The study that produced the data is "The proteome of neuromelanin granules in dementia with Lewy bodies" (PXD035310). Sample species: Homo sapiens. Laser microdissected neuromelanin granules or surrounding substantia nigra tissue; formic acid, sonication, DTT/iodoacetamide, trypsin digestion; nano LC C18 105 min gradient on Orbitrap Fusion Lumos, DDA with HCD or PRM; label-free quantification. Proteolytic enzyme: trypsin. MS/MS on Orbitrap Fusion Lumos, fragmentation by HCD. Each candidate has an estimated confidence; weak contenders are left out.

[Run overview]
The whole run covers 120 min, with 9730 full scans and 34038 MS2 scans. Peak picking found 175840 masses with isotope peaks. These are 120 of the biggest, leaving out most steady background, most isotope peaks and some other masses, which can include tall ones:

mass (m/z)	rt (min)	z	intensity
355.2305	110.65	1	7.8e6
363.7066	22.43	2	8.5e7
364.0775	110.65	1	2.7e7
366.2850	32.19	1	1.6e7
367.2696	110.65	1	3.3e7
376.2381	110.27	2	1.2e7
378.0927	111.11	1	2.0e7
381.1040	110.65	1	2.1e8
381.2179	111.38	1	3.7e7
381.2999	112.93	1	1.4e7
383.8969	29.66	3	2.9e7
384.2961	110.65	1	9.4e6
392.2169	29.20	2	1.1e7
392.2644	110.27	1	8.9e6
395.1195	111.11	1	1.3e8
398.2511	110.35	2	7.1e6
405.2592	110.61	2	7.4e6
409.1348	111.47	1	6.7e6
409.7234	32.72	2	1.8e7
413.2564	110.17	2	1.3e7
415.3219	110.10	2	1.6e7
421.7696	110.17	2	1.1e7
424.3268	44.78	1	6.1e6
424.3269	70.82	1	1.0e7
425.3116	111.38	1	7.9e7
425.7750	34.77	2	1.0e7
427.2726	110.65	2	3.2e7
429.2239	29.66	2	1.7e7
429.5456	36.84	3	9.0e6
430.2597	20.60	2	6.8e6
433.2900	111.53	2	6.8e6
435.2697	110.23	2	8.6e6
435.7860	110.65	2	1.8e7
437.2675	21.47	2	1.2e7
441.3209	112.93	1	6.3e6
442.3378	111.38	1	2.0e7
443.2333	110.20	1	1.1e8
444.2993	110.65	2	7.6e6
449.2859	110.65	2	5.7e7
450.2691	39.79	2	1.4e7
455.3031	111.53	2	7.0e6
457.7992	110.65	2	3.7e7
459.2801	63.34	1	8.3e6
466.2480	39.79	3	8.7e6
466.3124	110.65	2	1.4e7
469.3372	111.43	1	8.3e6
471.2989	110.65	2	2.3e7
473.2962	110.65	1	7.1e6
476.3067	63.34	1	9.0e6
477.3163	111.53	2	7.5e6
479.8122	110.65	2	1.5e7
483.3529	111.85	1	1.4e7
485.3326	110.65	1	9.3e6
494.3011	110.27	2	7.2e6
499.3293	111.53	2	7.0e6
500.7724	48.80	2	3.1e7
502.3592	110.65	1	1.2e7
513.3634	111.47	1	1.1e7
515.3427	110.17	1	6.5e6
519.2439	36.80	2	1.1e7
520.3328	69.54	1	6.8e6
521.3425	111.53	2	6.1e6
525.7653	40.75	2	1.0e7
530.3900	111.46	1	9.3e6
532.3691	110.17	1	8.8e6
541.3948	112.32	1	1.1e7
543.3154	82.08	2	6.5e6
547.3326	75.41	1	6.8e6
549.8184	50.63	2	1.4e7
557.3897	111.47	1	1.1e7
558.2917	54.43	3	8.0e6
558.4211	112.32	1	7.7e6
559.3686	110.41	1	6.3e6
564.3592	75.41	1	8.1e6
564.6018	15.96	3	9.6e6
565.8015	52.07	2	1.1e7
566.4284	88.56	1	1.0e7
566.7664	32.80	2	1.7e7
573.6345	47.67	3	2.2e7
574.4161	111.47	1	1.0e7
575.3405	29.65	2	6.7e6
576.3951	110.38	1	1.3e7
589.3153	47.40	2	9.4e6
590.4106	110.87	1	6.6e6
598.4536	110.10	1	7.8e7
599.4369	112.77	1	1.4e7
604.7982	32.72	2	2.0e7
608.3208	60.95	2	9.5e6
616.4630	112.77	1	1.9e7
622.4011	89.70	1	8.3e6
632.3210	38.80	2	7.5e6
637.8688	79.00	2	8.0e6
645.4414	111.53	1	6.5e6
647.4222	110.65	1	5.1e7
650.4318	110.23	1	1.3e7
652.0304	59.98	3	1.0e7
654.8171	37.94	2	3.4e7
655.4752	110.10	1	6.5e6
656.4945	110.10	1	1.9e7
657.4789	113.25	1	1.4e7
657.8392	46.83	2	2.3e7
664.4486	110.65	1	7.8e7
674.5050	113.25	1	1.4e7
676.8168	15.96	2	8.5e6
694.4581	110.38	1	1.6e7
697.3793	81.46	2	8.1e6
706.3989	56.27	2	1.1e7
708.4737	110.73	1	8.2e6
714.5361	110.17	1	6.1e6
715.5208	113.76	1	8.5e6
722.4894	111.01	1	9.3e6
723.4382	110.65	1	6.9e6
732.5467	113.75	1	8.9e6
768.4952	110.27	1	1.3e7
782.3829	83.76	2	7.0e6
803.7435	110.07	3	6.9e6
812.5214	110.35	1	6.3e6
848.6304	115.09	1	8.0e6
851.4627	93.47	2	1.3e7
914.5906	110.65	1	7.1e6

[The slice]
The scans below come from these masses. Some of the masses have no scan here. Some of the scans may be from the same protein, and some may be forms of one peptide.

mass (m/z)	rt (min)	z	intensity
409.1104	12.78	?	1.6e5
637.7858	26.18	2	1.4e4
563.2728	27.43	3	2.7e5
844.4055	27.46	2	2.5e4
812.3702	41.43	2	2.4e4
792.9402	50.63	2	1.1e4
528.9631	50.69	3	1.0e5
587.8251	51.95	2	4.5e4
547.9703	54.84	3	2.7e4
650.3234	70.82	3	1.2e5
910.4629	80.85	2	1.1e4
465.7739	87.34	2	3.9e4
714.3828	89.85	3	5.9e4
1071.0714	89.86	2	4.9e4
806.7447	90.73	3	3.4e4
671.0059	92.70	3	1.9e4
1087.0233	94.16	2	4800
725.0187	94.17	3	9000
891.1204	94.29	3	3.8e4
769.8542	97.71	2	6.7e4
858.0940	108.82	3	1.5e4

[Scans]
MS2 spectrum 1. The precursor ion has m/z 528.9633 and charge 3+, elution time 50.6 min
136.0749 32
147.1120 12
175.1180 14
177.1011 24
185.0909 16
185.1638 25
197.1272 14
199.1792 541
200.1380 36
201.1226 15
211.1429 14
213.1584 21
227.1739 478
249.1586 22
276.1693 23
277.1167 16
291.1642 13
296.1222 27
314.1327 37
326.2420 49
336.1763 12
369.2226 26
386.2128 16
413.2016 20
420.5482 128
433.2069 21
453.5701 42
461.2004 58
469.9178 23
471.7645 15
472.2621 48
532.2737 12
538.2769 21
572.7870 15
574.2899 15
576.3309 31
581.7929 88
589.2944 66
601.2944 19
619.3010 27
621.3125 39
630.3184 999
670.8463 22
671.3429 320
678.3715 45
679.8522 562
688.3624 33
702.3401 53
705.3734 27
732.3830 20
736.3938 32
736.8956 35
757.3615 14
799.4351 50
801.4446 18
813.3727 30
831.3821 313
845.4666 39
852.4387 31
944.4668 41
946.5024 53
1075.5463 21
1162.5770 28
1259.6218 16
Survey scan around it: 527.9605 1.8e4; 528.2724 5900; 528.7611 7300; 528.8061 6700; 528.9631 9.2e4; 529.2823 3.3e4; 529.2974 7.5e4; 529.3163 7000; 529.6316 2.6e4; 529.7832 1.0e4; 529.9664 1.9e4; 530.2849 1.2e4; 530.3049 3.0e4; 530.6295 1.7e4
Candidates, best first:
* LIVPSEFKPTSPNR, very strong, 99%
Annotated peaks:
175.1180 → y1
185.0909 → int. PS
185.1638 → int. IV-CO
197.1272 → int. VP
199.1792 → a2
213.1584 → int. IV
227.1739 → b2
276.1693 → int. FK
277.1167 → int. EF
296.1222 → int. PSE-H2O
314.1327 → int. PSE
326.2420 → b3
336.1763 → y6 2+
386.2128 → y3
413.2016 → int. VPSE
420.5482 → y11 3+
453.5701 → y12 3+
461.2004 → int. PSEF
538.2769 → y9 2+
572.7870 → y10-H2O 2+
574.2899 → y5
581.7929 → y10 2+
589.2944 → int. PSEFK
621.3125 → y11-H2O 2+
630.3184 → y11 2+
670.8463 → y12-H2O 2+
671.3429 → y6
679.8522 → y12 2+
736.3938 → y13 2+
736.8956 → y13 2+ M+1
799.4351 → y7
946.5024 → y8
1075.5463 → y9
1162.5770 → y10
1259.6218 → y11

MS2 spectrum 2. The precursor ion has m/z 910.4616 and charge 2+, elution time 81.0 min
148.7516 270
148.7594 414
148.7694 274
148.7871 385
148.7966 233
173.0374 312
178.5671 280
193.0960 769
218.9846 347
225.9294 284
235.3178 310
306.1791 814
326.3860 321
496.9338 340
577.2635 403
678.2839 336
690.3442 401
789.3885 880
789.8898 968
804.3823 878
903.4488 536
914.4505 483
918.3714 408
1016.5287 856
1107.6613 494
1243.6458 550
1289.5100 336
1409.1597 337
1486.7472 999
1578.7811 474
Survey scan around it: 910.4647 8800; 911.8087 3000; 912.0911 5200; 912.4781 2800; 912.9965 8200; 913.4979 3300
Candidates, best first:
* (+57.02)-YINENLIVNTDELGR, weak, 40%
Annotated peaks:
193.0960 → a1
306.1791 → a2
577.2635 → b4
690.3442 → y6
804.3823 → b6
903.4488 → y8
1016.5287 → b8
1243.6458 → y11
1486.7472 → y13

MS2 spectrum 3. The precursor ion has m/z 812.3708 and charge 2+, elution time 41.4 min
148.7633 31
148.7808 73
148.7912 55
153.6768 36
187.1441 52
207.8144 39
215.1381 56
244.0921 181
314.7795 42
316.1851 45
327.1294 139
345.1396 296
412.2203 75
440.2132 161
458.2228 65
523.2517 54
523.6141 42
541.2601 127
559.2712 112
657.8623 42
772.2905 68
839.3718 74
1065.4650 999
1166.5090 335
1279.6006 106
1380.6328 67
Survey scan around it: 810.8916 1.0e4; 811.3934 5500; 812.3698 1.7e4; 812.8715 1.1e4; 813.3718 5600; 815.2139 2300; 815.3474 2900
Candidates, best first:
* (+57.02)-ADTLTPEEC(+57.02)QQFK, very weak, 35%
Annotated peaks:
187.1441 → int. TL-CO
215.1381 → int. TL
244.0921 → b2
316.1851 → int. TLT
327.1294 → b3-H2O
345.1396 → b3
440.2132 → b4-H2O
458.2228 → b4
541.2601 → b5-H2O
559.2712 → b5
772.2905 → int. PEEC(+57.02)QQ
839.3718 → y6
1065.4650 → y8
1166.5090 → y9
1279.6006 → y10
1380.6328 → y11

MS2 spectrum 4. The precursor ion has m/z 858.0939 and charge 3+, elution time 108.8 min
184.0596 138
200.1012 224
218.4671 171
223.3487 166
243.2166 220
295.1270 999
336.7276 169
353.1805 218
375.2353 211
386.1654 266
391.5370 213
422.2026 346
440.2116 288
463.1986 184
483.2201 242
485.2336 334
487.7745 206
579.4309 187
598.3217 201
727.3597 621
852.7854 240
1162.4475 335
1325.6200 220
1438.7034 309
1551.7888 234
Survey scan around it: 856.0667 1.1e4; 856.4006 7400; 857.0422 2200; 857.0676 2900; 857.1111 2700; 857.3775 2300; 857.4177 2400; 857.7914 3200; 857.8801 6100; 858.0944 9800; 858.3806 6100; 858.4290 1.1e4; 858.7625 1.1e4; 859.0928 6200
Candidates, best first:
* (+57.02)-AAGEVLEPANLLAEEKDEDLLFE, weak, 40%
Annotated peaks:
200.1012 → b2
295.1270 → y2
386.1654 → b4
485.2336 → b5
598.3217 → b6
727.3597 → b7

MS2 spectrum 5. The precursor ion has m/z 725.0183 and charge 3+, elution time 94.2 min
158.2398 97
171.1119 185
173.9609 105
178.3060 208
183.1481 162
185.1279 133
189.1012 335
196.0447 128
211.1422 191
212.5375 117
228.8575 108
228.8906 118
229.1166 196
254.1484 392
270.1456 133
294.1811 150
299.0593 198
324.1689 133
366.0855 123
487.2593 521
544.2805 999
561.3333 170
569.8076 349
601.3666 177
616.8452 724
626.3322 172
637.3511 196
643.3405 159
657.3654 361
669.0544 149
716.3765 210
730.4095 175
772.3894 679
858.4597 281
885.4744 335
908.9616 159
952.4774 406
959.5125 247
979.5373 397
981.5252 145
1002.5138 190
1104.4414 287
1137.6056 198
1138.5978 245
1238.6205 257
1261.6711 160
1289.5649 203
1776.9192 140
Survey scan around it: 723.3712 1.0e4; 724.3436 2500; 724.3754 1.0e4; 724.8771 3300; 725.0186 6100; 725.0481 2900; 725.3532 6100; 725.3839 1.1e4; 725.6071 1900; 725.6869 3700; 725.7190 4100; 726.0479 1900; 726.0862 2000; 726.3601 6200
Candidates, best first:
* AGSEVEWTEDLALDLGPQSR, strong, 90%
Annotated peaks:
487.2593 → y4
544.2805 → y5
657.3654 → y6
772.3894 → y7
885.4744 → y8
1104.4414 → b10
Likely co-fragmented peptide: GLVSSDELAKDVTGAEALLER (3+, m/z 725.05): b2 171.1119, y5 601.3666, y6 730.4095, y8 858.4597, y9 959.5125

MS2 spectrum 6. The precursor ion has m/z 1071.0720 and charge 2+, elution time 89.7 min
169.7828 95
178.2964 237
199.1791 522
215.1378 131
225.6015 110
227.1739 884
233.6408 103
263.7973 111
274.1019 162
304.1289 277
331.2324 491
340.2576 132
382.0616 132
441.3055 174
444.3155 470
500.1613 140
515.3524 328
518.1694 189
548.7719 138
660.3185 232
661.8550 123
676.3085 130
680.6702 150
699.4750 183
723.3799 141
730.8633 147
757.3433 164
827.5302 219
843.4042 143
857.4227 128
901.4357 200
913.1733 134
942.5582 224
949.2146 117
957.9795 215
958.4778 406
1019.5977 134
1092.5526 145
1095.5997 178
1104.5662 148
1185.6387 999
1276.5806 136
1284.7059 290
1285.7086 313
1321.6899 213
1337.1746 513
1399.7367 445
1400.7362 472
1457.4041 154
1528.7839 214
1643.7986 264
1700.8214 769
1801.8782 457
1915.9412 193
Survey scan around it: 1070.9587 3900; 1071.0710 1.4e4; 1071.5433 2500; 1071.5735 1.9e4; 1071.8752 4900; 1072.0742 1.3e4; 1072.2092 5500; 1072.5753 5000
Candidates, best first:
* IIITGDEDVDQDQALALAIK, very strong, 99%
Annotated peaks:
199.1791 → a2
215.1378 → int. IT
227.1739 → b2
274.1019 → int. TGD
331.2324 → y3
340.2576 → b3
441.3055 → b4
444.3155 → y4
515.3524 → y5
699.4750 → y7
827.5302 → y8
857.4227 → b8
901.4357 → y17 2+
942.5582 → y9
957.9795 → y18 2+
958.4778 → y18 2+ M+1
1185.6387 → y11
1284.7059 → y12
1285.7086 → y12 M+1
1399.7367 → y13
1400.7362 → y13 M+1
1528.7839 → y14
1643.7986 → y15
1700.8214 → y16
1801.8782 → y17

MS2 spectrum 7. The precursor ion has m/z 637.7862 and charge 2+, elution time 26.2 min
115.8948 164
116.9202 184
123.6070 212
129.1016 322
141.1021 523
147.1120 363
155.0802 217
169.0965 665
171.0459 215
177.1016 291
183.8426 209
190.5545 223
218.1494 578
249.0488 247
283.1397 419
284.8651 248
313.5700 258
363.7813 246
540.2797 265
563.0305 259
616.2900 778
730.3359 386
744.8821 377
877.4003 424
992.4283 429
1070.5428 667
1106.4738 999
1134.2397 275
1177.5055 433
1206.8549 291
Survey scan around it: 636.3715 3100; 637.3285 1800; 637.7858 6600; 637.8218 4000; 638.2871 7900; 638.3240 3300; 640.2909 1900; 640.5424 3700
Candidates, best first:
* PANDFNPDADAK, very strong, 99%
Annotated peaks:
129.1016 → y1-H2O
141.1021 → a2
147.1120 → y1
169.0965 → b2
218.1494 → y2
283.1397 → b3
616.2900 → y6
730.3359 → y7
877.4003 → y8
992.4283 → y9
1106.4738 → y10
1177.5055 → y11

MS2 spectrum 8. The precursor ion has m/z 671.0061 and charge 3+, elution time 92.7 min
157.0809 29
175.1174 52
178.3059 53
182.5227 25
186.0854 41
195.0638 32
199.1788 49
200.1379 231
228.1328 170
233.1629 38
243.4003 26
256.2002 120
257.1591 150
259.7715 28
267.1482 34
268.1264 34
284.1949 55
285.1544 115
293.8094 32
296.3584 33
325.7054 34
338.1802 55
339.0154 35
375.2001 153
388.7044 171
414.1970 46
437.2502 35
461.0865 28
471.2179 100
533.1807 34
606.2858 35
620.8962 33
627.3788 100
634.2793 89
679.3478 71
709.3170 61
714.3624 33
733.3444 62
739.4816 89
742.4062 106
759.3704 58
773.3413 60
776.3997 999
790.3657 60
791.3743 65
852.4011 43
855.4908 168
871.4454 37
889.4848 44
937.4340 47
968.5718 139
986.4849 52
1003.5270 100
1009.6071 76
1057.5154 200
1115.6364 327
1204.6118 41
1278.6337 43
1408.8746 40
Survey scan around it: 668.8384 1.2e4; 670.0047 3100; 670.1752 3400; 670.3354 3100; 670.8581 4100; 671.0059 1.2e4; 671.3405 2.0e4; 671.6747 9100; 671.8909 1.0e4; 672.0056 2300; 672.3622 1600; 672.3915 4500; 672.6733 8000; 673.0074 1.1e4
Candidates, best first:
* (+57.02)-NLEGYVGFANLPNQVYR, moderate, 70%
Annotated peaks:
175.1174 → y1
186.0854 → int. AN
200.1379 → int. NL-CO
228.1328 → int. NL
257.1591 → a2
268.1264 → b2-NH3
285.1544 → b2
338.1802 → y2
375.2001 → int. VGFA
388.7044 → y6 2+
414.1970 → b3
437.2502 → y3
471.2179 → b4
606.2858 → a5
634.2793 → b5
679.3478 → y5
733.3444 → b6
759.3704 → y6-NH3
773.3413 → b7-NH3
776.3997 → y6
790.3657 → b7
889.4848 → y7
937.4340 → b8
1003.5270 → y8
1204.6118 → y10-NH3

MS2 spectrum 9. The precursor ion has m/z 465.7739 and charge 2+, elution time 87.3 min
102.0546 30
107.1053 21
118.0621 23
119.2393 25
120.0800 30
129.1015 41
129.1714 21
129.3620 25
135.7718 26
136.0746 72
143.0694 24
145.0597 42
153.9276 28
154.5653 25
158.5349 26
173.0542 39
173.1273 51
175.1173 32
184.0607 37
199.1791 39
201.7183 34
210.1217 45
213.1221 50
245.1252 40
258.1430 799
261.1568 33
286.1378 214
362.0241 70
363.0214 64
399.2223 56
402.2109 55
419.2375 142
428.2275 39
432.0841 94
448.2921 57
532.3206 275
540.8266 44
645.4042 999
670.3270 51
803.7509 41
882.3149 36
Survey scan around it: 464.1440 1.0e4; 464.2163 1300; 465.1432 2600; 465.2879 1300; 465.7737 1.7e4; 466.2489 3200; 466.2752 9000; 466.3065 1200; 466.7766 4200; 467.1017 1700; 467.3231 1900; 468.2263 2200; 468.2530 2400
Candidates, best first:
* (+57.02)-DIILPFR, moderate, 80%
* D(+57.02)IILPFR, very weak, 10%
Too few site-determining ions to place the modification firmly.
Annotated peaks (best match):
120.0800 → F immonium
145.0597 → a1
173.0542 → b1
175.1173 → y1
245.1252 → int. PF
258.1430 → a2
286.1378 → b2
399.2223 → b3
402.2109 → y3-NH3
419.2375 → y3
532.3206 → y4
645.4042 → y5

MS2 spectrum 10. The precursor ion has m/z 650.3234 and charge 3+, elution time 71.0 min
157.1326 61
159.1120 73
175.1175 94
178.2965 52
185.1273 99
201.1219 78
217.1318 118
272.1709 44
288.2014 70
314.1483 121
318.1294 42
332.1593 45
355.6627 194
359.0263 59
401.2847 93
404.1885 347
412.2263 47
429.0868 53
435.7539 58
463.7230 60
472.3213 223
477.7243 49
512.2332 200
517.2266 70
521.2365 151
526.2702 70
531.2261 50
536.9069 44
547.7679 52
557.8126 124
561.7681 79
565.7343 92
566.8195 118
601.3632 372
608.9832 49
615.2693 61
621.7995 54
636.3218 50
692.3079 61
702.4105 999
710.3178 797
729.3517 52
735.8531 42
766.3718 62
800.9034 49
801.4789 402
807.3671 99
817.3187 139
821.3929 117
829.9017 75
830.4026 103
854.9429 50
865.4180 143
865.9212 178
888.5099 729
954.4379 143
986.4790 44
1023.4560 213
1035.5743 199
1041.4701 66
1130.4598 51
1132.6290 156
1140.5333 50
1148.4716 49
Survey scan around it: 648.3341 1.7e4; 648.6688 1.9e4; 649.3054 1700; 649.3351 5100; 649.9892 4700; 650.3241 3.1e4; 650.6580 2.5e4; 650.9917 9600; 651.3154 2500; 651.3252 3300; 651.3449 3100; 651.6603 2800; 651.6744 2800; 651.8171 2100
Candidates, best first: no peptide assigned

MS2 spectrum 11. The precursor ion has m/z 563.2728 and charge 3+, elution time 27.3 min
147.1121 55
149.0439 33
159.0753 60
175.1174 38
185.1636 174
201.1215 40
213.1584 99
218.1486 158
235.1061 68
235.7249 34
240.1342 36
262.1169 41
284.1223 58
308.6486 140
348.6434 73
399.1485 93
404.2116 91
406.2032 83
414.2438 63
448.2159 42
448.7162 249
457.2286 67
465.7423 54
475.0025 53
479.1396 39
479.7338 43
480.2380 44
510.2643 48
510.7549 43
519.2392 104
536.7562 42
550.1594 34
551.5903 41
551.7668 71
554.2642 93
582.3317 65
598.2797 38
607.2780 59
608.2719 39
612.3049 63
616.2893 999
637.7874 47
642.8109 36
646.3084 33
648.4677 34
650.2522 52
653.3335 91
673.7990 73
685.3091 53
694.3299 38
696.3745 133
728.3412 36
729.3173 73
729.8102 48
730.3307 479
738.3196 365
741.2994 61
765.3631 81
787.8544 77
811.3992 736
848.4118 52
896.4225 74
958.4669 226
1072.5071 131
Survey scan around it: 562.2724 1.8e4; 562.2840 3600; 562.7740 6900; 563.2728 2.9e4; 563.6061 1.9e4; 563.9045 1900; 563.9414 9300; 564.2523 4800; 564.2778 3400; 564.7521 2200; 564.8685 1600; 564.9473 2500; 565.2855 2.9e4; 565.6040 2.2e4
Relative to scan 7, the neutral mass is about 413.24 Da heavier. Shared peaks include that scan's y1, y2, y6 and y7. Moved by the same mass: scan 7's b2 to 582.3317 (b6 here), b3 to 696.3745 (b7 here).
Candidates, best first:
* GTVRPANDFNPDADAK, very strong, 99%
Annotated peaks:
147.1121 → y1
159.0753 → b2
201.1215 → y2-NH3
218.1486 → y2
240.1342 → b3-H2O
262.1169 → int. FN
284.1223 → int. PDA
308.6486 → y6 2+
399.1485 → int. PDAD
404.2116 → y4
406.2032 → b8 2+
414.2438 → b4
479.7338 → b9 2+
480.2380 → b9 2+ M+1
519.2392 → y5
536.7562 → b10 2+
582.3317 → b6
598.2797 → y6-H2O
616.2893 → y6
637.7874 → y12 2+
696.3745 → b7
730.3307 → y7
765.3631 → y14 2+
811.3992 → b8
958.4669 → b9
1072.5071 → b10

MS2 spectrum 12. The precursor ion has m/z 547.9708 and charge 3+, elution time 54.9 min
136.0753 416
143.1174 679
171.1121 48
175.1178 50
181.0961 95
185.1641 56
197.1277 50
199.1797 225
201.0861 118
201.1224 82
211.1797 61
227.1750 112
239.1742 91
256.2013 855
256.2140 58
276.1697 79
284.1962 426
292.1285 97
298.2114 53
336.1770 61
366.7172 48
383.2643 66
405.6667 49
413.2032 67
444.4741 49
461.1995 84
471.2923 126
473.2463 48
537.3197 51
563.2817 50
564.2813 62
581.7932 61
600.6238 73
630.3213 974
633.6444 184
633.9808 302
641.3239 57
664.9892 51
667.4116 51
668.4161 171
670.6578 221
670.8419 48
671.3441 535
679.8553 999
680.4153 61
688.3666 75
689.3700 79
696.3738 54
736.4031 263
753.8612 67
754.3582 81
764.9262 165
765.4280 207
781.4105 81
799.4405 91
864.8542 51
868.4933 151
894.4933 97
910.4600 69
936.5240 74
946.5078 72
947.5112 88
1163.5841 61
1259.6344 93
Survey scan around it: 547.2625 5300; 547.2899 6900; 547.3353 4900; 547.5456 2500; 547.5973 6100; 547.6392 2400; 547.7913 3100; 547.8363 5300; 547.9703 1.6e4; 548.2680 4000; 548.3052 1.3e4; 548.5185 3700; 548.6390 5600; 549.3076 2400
Against scan 1, the neutral mass is about 57.02 Da heavier. The peaks in common include that scan's y6 2+, y7, y8, y10 2+, y11, y11 2+, y12 2+ and y13 2+. Moved by the same mass: that scan's b2 to 284.1962, b3 to 383.2643.
Candidates, best first:
* (+57.02)-LIVPSEFKPTSPNR, moderate, 75%
Annotated peaks:
143.1174 → a1
171.1121 → b1
175.1178 → y1
197.1277 → int. VP
256.2013 → a2
276.1697 → int. FK
284.1962 → b2
336.1770 → y6 2+
383.2643 → b3
413.2032 → int. VPSE
461.1995 → int. PSEF
473.2463 → y4
581.7932 → y10 2+
630.3213 → y11 2+
671.3441 → y6
679.8553 → y12 2+
736.4031 → y13 2+
799.4405 → y7
946.5078 → y8
1259.6344 → y11

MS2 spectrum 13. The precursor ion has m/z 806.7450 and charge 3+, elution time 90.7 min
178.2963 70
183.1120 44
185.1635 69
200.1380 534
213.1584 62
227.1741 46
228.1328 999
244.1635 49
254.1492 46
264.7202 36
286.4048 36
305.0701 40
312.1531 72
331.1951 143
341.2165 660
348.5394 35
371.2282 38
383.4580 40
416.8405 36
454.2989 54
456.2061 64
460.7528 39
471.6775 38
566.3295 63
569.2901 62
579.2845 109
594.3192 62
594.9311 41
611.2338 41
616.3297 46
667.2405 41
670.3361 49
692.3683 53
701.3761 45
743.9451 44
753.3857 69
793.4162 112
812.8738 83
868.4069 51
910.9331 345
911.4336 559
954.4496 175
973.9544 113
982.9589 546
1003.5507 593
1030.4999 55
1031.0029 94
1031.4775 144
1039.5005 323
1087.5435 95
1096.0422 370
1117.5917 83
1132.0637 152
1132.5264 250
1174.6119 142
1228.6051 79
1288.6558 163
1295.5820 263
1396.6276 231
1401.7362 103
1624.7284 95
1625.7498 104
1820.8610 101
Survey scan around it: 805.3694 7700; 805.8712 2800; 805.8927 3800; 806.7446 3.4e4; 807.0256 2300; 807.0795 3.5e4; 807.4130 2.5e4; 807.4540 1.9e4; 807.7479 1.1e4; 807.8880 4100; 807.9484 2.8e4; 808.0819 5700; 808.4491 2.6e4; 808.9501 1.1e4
Candidates, best first:
* (+57.02)-VALIGSPVDLTYTYDHLGDSPK, moderate, 65%
Annotated peaks:
200.1380 → a2
227.1741 → int. LI
228.1328 → b2
244.1635 → y2
312.1531 → int. PVD
331.1951 → y3
341.2165 → b3
371.2282 → int. LIGS
454.2989 → b4
616.3297 → y6
753.3857 → y7
812.8738 → y14 2+
868.4069 → y8
910.9331 → y16 2+
911.4336 → y16 2+ M+1
954.4496 → y17 2+
973.9544 → y18-H2O 2+
982.9589 → y18 2+
1030.4999 → y19-H2O 2+
1031.0029 → y19-H2O 2+ M+1
1031.4775 → y9
1039.5005 → y19 2+
1096.0422 → y20 2+
1132.5264 → y10
1295.5820 → y11
1396.6276 → y12
1624.7284 → y14
1820.8610 → y16

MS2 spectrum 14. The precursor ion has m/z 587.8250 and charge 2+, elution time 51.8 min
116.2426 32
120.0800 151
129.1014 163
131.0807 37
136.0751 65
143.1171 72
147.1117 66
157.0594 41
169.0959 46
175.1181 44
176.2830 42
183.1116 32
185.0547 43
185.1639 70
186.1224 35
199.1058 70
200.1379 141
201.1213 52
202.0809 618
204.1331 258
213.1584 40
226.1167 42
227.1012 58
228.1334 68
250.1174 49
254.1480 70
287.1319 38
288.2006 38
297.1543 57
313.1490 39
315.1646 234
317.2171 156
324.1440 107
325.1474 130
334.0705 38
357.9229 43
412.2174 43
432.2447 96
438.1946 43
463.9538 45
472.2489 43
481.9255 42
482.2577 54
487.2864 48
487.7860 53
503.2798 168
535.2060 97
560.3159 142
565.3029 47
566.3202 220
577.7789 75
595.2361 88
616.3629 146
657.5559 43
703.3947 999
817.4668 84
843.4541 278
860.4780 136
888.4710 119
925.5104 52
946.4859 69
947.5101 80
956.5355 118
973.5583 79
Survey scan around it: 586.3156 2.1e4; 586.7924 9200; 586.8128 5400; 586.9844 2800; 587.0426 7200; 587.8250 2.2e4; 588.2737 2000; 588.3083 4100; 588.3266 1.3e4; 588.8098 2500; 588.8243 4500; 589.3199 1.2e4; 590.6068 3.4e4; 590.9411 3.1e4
Candidates, best first:
* SNLR(+0.98)SLADIGK, strong, 90%
Annotated peaks:
129.1014 → y1-H2O
147.1117 → y1
183.1116 → int. SL-H2O
185.0547 → b2-NH3
186.1224 → y2-H2O
200.1379 → int. NL-CO
201.1213 → int. SL
202.0809 → b2
204.1331 → y2
228.1334 → int. NL
297.1543 → b3-H2O
315.1646 → b3
317.2171 → y3
432.2447 → y4
472.2489 → b4
487.2864 → y9 2+
487.7860 → y9 2+ M+1
503.2798 → y5
616.3629 → y6
703.3947 → y7
843.4541 → y8-NH3
860.4780 → y8
956.5355 → y9-NH3
973.5583 → y9

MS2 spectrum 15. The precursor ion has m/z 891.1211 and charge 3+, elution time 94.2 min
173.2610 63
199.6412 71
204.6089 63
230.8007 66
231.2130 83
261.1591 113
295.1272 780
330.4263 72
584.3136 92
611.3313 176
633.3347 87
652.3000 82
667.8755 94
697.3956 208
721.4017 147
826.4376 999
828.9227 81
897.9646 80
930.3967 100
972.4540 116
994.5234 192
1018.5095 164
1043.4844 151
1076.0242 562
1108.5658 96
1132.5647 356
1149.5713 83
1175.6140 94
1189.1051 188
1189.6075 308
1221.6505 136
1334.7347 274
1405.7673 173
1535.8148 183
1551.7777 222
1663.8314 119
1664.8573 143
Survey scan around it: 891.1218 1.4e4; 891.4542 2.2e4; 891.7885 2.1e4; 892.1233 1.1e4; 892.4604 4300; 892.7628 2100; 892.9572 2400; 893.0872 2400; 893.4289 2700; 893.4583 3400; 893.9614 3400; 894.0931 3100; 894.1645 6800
Candidates, best first:
* RAAGEVLEPANLLAEEKDEDLLFE, very strong, 99%
Annotated peaks:
261.1591 → int. LF
295.1272 → y2
584.3136 → b6
611.3313 → b12 2+
667.8755 → b13 2+
697.3956 → b7
826.4376 → b8
994.5234 → b10
1018.5095 → b19 2+
1076.0242 → b20 2+
1108.5658 → b11
1132.5647 → b21 2+
1149.5713 → y20-H2O 2+
1189.1051 → b22 2+
1189.6075 → b22 2+ M+1
1221.6505 → b12
1334.7347 → b13
1405.7673 → b14

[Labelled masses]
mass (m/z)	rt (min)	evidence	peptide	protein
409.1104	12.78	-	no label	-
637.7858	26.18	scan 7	PANDFNPDADAK	ANXA6
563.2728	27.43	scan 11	GTVRPANDFNPDADAK	ANXA6
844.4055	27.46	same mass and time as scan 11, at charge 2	GTVRPANDFNPDADAK	ANXA6
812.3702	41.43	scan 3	(+57.02)-ADTLTPEEC(+57.02)QQFK (only a guess)	SEPTIN7, if the peptide is right
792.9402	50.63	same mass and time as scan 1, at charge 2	LIVPSEFKPTSPNR	SLC4A4
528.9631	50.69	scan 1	LIVPSEFKPTSPNR	SLC4A4
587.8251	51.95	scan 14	SNLR(+0.98)SLADIGK	SLC4A4
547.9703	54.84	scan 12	(+57.02)-LIVPSEFKPTSPNR (uncertain)	SLC4A4, if the peptide is right
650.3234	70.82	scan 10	no label	-
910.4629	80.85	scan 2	(+57.02)-YINENLIVNTDELGR (only a guess)	TCP1, if the peptide is right
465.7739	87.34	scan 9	(+57.02)-DIILPFR (site uncertain)	AP2M1
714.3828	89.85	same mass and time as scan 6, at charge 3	IIITGDEDVDQDQALALAIK	EPB41L1
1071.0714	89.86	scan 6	IIITGDEDVDQDQALALAIK	EPB41L1
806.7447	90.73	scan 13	(+57.02)-VALIGSPVDLTYTYDHLGDSPK (uncertain)	NDUFS1, if the peptide is right
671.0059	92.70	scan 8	(+57.02)-NLEGYVGFANLPNQVYR (uncertain)	SEPTIN7, if the peptide is right
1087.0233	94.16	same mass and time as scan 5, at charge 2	AGSEVEWTEDLALDLGPQSR	C2CD2L
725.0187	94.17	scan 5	AGSEVEWTEDLALDLGPQSR	C2CD2L
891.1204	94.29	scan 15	RAAGEVLEPANLLAEEKDEDLLFE	ATP6V1D
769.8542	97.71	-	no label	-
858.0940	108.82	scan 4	(+57.02)-AAGEVLEPANLLAEEKDEDLLFE (only a guess)	ATP6V1D, if the peptide is right

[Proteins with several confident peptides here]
- Scans 1 and 14: 2 peptides of Electrogenic sodium bicarbonate cotransporter 1 (SLC4A4, Q9Y6R1). These scans cover residues 219-229 and 753-766 of its 1079 residues. Scan 12 may belong here too.
- Scans 7 and 11: 2 peptides of Annexin A6 (ANXA6, P08133). These scans cover residues 355-370 of its 673 residues.